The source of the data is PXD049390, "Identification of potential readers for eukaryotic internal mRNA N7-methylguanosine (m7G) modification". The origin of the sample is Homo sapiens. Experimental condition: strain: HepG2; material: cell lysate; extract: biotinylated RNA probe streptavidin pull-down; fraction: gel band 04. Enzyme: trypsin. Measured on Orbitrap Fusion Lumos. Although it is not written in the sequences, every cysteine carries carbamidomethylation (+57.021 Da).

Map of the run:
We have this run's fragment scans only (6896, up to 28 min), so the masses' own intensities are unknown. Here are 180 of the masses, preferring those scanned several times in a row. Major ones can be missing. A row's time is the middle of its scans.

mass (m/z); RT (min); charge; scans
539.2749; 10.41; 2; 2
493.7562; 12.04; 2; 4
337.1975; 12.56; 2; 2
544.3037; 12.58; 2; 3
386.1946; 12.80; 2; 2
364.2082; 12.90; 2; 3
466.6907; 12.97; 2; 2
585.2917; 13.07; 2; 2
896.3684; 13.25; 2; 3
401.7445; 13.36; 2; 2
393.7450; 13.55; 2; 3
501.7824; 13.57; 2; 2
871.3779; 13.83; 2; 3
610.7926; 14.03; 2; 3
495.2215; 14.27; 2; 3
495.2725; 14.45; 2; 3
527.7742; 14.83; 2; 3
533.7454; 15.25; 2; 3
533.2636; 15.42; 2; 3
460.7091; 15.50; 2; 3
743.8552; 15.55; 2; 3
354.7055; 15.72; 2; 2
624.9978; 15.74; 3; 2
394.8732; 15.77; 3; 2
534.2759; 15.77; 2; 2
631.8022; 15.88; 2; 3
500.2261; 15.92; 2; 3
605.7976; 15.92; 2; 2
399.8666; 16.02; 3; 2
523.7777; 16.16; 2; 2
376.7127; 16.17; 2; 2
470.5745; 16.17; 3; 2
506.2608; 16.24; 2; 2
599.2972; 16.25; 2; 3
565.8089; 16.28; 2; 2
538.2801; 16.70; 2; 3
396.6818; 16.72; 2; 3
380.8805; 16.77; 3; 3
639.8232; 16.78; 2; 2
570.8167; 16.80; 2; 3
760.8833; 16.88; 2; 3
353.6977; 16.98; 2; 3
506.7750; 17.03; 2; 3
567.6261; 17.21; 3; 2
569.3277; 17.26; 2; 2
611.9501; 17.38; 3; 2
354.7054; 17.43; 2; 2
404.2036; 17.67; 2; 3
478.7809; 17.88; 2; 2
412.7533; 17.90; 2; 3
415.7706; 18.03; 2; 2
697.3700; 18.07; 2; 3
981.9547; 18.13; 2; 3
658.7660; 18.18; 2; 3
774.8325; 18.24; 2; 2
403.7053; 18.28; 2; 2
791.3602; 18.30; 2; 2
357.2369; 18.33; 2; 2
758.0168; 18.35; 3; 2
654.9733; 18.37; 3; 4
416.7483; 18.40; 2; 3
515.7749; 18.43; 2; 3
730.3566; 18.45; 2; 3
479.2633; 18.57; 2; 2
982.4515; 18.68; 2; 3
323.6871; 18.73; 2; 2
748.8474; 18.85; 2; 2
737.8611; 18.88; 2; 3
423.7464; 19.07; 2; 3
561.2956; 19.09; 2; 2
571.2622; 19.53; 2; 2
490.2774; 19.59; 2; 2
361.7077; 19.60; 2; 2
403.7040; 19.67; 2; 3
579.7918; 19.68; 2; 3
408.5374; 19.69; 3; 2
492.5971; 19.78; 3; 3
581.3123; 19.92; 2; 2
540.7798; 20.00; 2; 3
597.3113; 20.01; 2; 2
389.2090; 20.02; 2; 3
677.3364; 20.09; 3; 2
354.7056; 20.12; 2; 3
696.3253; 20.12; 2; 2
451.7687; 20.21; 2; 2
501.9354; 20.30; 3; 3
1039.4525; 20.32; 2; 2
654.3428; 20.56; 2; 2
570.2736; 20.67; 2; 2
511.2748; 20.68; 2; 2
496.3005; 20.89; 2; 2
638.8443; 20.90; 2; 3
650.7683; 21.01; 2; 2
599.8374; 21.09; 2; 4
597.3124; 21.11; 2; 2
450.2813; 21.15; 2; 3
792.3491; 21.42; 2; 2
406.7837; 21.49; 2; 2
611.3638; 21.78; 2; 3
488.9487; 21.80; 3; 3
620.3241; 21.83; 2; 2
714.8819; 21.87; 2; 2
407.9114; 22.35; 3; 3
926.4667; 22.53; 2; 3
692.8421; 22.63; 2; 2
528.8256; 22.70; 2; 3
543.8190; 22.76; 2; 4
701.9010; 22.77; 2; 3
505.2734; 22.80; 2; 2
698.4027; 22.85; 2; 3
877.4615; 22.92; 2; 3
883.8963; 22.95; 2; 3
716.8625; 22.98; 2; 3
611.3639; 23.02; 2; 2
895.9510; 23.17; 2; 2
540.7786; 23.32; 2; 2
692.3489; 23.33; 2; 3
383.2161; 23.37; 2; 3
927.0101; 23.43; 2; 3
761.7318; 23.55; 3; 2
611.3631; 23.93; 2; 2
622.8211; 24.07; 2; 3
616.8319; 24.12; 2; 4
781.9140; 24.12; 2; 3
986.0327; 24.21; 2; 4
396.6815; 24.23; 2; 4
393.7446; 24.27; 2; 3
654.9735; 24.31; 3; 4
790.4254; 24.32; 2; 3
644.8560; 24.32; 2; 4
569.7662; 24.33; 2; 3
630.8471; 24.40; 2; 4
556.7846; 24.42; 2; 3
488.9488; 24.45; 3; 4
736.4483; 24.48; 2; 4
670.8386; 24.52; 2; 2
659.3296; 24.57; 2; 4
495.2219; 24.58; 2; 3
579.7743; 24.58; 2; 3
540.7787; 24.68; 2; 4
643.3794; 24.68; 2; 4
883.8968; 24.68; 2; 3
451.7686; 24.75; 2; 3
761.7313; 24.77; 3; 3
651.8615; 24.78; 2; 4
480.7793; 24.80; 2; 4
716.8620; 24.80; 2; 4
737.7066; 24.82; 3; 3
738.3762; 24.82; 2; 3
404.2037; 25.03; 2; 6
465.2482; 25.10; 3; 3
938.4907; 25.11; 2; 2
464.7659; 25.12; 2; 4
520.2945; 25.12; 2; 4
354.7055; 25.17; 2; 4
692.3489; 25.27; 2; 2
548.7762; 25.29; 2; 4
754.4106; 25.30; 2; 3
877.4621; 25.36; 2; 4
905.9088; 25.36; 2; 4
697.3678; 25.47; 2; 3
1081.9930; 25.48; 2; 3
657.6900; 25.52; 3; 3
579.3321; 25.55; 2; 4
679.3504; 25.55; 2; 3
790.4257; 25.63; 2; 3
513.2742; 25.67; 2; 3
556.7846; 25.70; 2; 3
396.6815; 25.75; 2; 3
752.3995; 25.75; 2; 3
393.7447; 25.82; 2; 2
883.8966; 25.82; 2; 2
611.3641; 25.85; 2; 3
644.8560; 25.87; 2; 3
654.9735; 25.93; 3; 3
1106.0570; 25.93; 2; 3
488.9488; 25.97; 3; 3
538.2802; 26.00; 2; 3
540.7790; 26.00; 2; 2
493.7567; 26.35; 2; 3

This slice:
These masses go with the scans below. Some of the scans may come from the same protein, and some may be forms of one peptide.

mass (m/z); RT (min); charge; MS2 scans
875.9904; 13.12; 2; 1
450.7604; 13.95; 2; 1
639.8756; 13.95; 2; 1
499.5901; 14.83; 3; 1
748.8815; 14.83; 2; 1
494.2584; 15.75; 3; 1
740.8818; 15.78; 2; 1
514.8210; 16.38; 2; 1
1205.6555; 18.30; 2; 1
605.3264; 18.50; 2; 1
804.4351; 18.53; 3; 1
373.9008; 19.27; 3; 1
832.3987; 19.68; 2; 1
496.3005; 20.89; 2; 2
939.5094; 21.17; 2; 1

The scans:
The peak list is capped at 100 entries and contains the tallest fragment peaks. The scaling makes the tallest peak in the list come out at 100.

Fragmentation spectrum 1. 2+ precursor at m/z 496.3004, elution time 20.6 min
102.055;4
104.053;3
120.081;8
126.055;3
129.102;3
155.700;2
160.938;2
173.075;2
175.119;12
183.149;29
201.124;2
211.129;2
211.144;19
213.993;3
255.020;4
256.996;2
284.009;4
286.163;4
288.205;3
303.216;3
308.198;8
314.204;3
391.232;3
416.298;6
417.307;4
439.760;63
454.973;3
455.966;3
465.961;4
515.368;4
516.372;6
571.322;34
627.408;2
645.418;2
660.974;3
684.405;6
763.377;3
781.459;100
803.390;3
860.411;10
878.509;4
Matched peaks: 102.055 is imm(E), 175.119 is y1, 183.149 is a2, 211.144 is b2, 286.163 is y5^2+, 308.198 is b3, 391.232 is y7^2+, 439.760 is y8^2+, 571.322 is y5, 684.405 is y6, 781.459 is y7, 878.509 is y8
Candidate: LPPLPAVER - 99%
From: Double-stranded RNA-binding protein Staufen homolog 1 (STAU1, O95793)

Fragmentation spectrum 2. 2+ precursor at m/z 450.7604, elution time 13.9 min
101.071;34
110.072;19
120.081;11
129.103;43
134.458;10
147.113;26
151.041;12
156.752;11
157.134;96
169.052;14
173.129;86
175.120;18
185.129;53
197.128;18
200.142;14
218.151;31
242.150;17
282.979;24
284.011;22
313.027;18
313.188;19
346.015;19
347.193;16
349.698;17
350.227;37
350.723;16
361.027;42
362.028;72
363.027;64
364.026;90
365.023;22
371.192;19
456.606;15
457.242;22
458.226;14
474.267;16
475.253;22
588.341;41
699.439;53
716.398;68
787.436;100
Matched peaks: 101.071 is imm(Q), 129.103 is y1-18, 147.113 is y1, 157.134 is a2, 185.129 is b2, 200.142 is y2-18, 218.151 is y2, 313.188 is b3, 347.193 is y3, 371.192 is IQQ(deam) internal, 457.242 is y4-18, 458.226 is y4-17, 475.253 is y4, 588.341 is y5, 716.398 is y6, 787.436 is y7
Candidate: LAQIQQ(deam)AK - 98%
From: Double-stranded RNA-binding protein Staufen homolog 1 (STAU1, O95793) (or a close relative)

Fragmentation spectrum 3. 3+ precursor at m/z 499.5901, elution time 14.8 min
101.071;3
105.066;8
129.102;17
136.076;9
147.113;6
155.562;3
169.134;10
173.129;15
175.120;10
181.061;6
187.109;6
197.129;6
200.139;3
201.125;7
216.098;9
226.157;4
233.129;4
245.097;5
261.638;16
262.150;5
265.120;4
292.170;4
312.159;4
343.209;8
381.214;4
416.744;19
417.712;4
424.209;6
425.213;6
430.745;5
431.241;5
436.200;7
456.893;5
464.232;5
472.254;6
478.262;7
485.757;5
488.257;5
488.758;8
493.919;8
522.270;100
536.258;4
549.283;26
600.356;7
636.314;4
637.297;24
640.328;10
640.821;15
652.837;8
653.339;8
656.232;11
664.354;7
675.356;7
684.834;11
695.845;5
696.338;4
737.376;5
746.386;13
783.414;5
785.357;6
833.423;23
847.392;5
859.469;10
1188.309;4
Matched peaks: 105.066 is b2-17^2+, 136.076 is imm(Y), 169.134 is PV-28 internal, 175.120 is y1, 197.129 is PV internal, 226.157 is b2, 245.097 is PM(ox) internal, 261.638 is y4^2+, 262.150 is y2, 292.170 is YK internal, 312.159 is PVD internal, 381.214 is b6^2+, 425.213 is y3, 430.745 is b7^2+, 456.893 is y11^3+, 472.254 is y8-18^2+, 478.262 is precursor-64^3+, 488.257 is b8^2+, 493.919 is precursor-17^3+, 522.270 is y4, 536.258 is b4, 600.356 is b5-64, 636.314 is y10^2+, 637.297 is y5, 652.837 is y11-64^2+, 653.339 is y11-64^2+ isotope, 664.354 is b5, 684.834 is y11^2+, 833.423 is y7
Candidate: KPM(ox)YKPVDPYSR - 99%
From: Double-stranded RNA-binding protein Staufen homolog 1 (STAU1, O95793)

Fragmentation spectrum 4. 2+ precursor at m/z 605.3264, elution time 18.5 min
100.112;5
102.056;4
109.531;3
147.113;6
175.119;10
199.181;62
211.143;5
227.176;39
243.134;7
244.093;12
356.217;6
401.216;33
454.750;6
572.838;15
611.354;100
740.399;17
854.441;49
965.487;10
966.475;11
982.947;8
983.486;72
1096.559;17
Matched peaks: 102.056 is imm(E), 175.119 is y1, 199.181 is a2, 211.143 is PL internal, 227.176 is b2, 243.134 is LQ(deam) internal, 244.093 is Q(deam)N internal, 356.217 is b3, 401.216 is y3, 611.354 is y5, 740.399 is y6, 854.441 is y7, 965.487 is y8-18, 983.486 is y8, 1096.559 is y9
Candidate: ILQ(deam)NEPLPER - 99%
From: Double-stranded RNA-binding protein Staufen homolog 1 (STAU1, O95793)

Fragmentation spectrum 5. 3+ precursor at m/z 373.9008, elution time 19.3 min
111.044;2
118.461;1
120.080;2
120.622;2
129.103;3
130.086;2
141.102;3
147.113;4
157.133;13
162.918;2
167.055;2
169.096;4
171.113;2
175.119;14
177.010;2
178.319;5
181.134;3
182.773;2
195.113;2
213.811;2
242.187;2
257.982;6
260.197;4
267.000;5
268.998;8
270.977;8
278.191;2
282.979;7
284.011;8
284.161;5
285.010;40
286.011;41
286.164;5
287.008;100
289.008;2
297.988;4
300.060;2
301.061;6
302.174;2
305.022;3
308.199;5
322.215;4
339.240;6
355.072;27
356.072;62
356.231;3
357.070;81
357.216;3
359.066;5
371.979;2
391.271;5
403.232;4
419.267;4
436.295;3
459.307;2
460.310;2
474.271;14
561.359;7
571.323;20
Against scan 1, the neutral mass is about 128.09 Da heavier. The peaks in common include scan 1's y1, y5 and y5^2+. Moved by the same mass: scan 1's b2 to 339.240 (b3 here), b3 to 436.295 (b4 here).
Matched peaks: 175.119 is y1, 242.187 is b2, 286.164 is y5^2+, 322.215 is b3-17, 339.240 is b3, 403.232 is y3, 419.267 is b4-17, 436.295 is b4, 474.271 is y4, 571.323 is y5
Candidate: KLPPLPAVER - 90%
From: Double-stranded RNA-binding protein Staufen homolog 1 (STAU1, O95793)

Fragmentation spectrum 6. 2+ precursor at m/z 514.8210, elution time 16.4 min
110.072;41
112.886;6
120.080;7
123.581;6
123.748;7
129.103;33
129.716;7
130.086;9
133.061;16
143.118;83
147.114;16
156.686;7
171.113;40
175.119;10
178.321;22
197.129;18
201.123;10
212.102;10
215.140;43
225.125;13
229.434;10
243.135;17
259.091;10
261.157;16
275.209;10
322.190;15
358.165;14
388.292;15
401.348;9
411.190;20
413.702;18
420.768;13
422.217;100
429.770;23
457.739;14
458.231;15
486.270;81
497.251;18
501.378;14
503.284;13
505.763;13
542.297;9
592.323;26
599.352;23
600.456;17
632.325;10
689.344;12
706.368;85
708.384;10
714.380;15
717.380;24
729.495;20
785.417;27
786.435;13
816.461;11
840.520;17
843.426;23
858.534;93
Matched peaks: 129.103 is y1-18, 130.086 is y1-17, 143.118 is a2, 147.114 is y1, 171.113 is b2, 275.209 is y2, 358.165 is VEE internal, 388.292 is y3, 411.190 is b4-18, 420.768 is y7-18^2+, 429.770 is y7^2+, 501.378 is y4, 729.495 is y6, 840.520 is y7-18, 858.534 is y7
Candidate: AVEEVILKK - 99%
From: Transcription termination factor 1 (TTF1, Q15361)

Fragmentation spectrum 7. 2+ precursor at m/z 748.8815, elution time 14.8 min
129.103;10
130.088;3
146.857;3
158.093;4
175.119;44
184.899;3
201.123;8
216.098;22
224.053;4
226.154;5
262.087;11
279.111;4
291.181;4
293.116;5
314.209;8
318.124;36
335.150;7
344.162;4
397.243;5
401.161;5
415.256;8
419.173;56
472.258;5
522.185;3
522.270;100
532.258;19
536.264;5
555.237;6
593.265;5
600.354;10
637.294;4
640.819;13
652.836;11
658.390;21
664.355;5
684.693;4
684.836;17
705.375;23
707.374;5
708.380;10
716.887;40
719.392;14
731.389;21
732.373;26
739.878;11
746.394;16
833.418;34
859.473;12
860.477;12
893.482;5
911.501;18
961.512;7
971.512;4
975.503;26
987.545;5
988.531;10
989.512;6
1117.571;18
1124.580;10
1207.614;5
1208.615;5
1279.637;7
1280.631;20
Same neutral mass as scan 3, at another charge and at about the same time. Shared peaks include that scan's b2, b4, b5, y1, y4, y5, y7 and y11^2+.
Matched peaks: 158.093 is y1-17, 175.119 is y1, 226.154 is b2, 472.258 is y8-18^2+, 522.270 is y4, 536.264 is b4, 600.354 is b5-64, 637.294 is y5, 652.836 is y11-64^2+, 664.355 is b5, 684.836 is y11^2+, 716.887 is precursor-64^2+, 732.373 is PM(ox)YKPV internal, 739.878 is precursor-18^2+, 833.418 is y7, 860.477 is b7, 911.501 is b8-64, 961.512 is y8, 975.503 is b8, 1124.580 is y9, 1207.614 is y10-64, 1208.615 is y10-64 isotope
Candidate: KPM(ox)YKPVDPYSR - 99%
From: Double-stranded RNA-binding protein Staufen homolog 1 (STAU1, O95793)

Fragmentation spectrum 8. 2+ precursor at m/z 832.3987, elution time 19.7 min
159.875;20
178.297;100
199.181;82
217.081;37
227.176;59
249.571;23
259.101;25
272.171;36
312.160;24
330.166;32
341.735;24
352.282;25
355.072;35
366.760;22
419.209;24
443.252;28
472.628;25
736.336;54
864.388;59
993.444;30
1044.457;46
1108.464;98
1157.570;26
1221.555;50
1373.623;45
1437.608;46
Matched peaks: 199.181 is a2, 217.081 is SE internal, 227.176 is b2, 272.171 is y2, 330.166 is LSE internal, 419.209 is y3, 443.252 is b4, 736.336 is y6, 864.388 is y7, 993.444 is y8, 1044.457 is y9-64, 1108.464 is y9, 1221.555 is y10, 1373.623 is y12-64, 1437.608 is y12
Candidate: LLSELDQ(deam)QSTEM(ox)PR - 95%
From: Double-stranded RNA-binding protein Staufen homolog 1 (STAU1, O95793)

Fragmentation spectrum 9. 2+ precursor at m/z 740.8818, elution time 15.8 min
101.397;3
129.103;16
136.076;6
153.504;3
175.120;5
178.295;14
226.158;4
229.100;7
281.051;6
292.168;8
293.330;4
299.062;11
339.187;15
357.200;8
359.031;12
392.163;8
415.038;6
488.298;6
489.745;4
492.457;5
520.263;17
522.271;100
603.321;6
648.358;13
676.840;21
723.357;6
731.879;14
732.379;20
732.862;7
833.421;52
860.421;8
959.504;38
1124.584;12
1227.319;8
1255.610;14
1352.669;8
Against scan 7, the neutral mass is about 16.00 Da lighter. Recurring here: that scan's b2, y1, y4, y7 and y9. Shifted by that mass, divided by the ion's charge: that scan's b4 to 520.263, b5 to 648.358, b8 to 959.504, y11^2+ to 676.840.
Matched peaks: 136.076 is imm(Y), 175.120 is y1, 226.158 is b2, 229.100 is PM internal, 292.168 is YK internal, 339.187 is b3-18, 357.200 is b3, 392.163 is PMY internal, 520.263 is b4, 522.271 is y4, 648.358 is b5, 676.840 is y11^2+, 731.879 is precursor-18^2+, 732.379 is precursor-17^2+, 833.421 is y7, 959.504 is b8, 1124.584 is y9, 1255.610 is y10, 1352.669 is y11
Candidate: KPMYKPVDPYSR - 99%
From: Double-stranded RNA-binding protein Staufen homolog 1 (STAU1, O95793)

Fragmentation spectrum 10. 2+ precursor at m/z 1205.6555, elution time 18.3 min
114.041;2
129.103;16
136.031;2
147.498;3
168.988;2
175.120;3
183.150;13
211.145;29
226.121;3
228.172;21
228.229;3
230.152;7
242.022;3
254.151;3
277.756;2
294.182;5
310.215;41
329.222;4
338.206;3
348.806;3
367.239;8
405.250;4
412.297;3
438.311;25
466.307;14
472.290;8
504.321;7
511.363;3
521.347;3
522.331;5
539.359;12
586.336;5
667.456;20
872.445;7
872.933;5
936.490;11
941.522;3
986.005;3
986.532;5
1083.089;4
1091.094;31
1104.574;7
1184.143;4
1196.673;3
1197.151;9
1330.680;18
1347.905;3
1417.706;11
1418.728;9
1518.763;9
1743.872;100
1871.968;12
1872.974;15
Matched peaks: 175.120 is y1, 183.150 is PI-28 internal, 211.145 is PI internal, 226.121 is PQ internal, 228.172 is VK internal, 230.152 is b2, 310.215 is PIV internal, 438.311 is KPIV internal, 472.290 is y4, 511.363 is a5, 521.347 is b5-18, 522.331 is b5-17, 539.359 is b5, 586.336 is y5, 667.456 is b6, 872.445 is y16^2+, 936.490 is y17^2+, 941.522 is y9, 1091.094 is y20^2+, 1104.574 is y10, 1196.673 is precursor-18^2+, 1197.151 is precursor-17^2+, 1330.680 is y12, 1417.706 is y13, 1518.763 is y14, 1743.872 is y16, 1871.968 is y17, 1872.974 is y17 isotope
Candidate: TKPIVKPQTSPEYGQGINPISR - 99%
From: Double-stranded RNA-binding protein Staufen homolog 1 (STAU1, O95793)

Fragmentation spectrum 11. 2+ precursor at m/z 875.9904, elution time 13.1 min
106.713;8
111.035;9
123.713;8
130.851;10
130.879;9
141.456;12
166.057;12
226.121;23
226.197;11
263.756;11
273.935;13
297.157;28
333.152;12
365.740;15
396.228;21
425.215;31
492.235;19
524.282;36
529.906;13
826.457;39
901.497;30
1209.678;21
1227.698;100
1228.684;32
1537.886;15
Matched peaks: 226.121 is PQ internal, 297.157 is PQA internal, 396.228 is b4, 425.215 is PQAQ internal, 492.235 is y4, 524.282 is b5, 826.457 is y15^2+, 901.497 is y8, 1209.678 is y11-18, 1227.698 is y11
Candidate: VPQAQPTKPALKSEEK - 90%
From: Double-stranded RNA-binding protein Staufen homolog 1 (STAU1, O95793)

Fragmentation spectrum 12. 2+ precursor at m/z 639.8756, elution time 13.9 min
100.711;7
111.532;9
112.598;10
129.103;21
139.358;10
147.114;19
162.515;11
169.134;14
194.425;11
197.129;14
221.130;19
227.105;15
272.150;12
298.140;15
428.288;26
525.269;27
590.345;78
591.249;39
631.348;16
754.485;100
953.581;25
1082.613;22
Matched peaks: 129.103 is y1-18, 147.114 is y1, 169.134 is a2, 197.129 is b2, 227.105 is PQ(deam) internal, 298.140 is PQ(deam)A internal, 428.288 is y4, 525.269 is b5, 590.345 is y11^2+, 754.485 is y7, 953.581 is y9
Candidate: VPQ(deam)AQPTKPALK - 98%
From: Double-stranded RNA-binding protein Staufen homolog 1 (STAU1, O95793)

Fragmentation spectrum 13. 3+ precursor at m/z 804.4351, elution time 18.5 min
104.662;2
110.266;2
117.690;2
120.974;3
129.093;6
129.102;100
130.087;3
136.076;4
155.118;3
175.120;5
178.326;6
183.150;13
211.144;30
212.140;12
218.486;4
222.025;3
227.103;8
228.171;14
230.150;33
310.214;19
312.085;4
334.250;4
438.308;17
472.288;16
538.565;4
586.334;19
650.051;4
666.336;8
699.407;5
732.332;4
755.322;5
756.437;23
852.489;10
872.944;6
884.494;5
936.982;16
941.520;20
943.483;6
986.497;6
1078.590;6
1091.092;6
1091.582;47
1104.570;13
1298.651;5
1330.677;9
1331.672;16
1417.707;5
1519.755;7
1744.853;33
Relative to scan 10, this peptide measures about 0.99 Da heavier. The peaks in common include scan 10's b2, y1, y4, y5, y9, y10, y12 and y13. Moved by the same mass, divided by the ion's charge: scan 10's y16 to 1744.853, y17^2+ to 936.982, y20^2+ to 1091.582.
Matched peaks: 136.076 is imm(Y), 175.120 is y1, 183.150 is PI-28 internal, 211.144 is PI internal, 212.140 is b2-18, 227.103 is PQ(deam) internal, 228.171 is VK internal, 230.150 is b2, 310.214 is PIV internal, 438.308 is KPIV internal, 472.288 is y4, 586.334 is y5, 699.407 is y6, 756.437 is y7, 884.494 is y8, 936.982 is y17^2+, 941.520 is y9, 986.497 is y18^2+, 1091.582 is y20^2+, 1104.570 is y10, 1330.677 is y12, 1417.707 is y13, 1744.853 is y16
Candidate: TKPIVKPQ(deam)TSPEYGQGINPISR - 85%
From: Double-stranded RNA-binding protein Staufen homolog 1 (STAU1, O95793)

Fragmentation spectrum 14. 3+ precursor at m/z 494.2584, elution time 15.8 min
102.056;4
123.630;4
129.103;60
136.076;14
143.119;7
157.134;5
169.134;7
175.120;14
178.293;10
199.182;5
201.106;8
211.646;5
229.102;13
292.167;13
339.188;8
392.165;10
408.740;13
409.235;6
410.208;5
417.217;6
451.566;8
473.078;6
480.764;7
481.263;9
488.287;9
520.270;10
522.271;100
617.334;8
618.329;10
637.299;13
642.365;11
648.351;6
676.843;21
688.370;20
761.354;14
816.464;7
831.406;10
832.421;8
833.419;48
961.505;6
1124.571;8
Same neutral mass as scan 9, in a different charge state and at about the same time. Recurring here: that scan's b5, y1, y4, y7, y9 and y11^2+.
Matched peaks: 136.076 is imm(Y), 175.120 is y1, 201.106 is PM-28 internal, 229.102 is PM internal, 292.167 is YK internal, 339.188 is b3-18, 392.165 is PMY internal, 417.217 is y7^2+, 451.566 is y11^3+, 481.263 is y8^2+, 488.287 is YKPV internal, 520.270 is b9-17^2+, 522.271 is y4, 637.299 is y5, 648.351 is b5, 676.843 is y11^2+, 833.419 is y7, 961.505 is y8, 1124.571 is y9
Candidate: KPMYKPVDPYSR - 99%
From: Double-stranded RNA-binding protein Staufen homolog 1 (STAU1, O95793)

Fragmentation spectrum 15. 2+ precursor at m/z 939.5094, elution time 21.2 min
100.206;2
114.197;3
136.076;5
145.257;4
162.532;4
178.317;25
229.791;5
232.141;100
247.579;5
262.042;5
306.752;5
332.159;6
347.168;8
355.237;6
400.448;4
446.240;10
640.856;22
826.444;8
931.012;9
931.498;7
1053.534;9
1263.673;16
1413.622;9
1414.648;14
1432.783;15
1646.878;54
Matched peaks: 232.141 is y2, 347.168 is y3, 355.237 is b3, 446.240 is y4, 640.856 is y11^2+, 1053.534 is y9-17, 1263.673 is y11-17, 1432.783 is b12, 1646.878 is b14
Candidate: ILQNEPLPERLEVN(deam)GR - 90%
From: Double-stranded RNA-binding protein Staufen homolog 1 (STAU1, O95793)

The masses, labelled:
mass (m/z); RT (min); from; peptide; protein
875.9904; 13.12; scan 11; VPQAQPTKPALKSEEK; STAU1
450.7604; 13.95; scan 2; LAQIQQ(deam)AK; STAU1 (or a close relative)
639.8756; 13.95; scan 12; VPQ(deam)AQPTKPALK; STAU1
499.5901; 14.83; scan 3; KPM(ox)YKPVDPYSR; STAU1
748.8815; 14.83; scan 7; KPM(ox)YKPVDPYSR; STAU1
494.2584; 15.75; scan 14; KPMYKPVDPYSR; STAU1
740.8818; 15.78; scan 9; KPMYKPVDPYSR; STAU1
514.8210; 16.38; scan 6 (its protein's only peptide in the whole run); AVEEVILKK; TTF1 (rests on one peptide)
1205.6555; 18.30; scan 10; TKPIVKPQTSPEYGQGINPISR; STAU1
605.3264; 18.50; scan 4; ILQ(deam)NEPLPER; STAU1
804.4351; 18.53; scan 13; TKPIVKPQ(deam)TSPEYGQGINPISR; STAU1
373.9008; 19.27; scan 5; KLPPLPAVER; STAU1
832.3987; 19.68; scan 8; LLSELDQ(deam)QSTEM(ox)PR; STAU1
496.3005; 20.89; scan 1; LPPLPAVER; STAU1
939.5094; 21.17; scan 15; ILQNEPLPERLEVN(deam)GR; STAU1

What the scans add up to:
- Scans 1, 2, 3, 4, 5, 7, 8, 9, 10, 11, 12, 13, 14 and 15: 10 peptides of Double-stranded RNA-binding protein Staufen homolog 1 (STAU1, O95793). These scans cover residues 87-98, 159-174, 251-260, 269-298, 356-371 and 552-565 of its 577 residues. 1 of the peptides could also come from a close relative.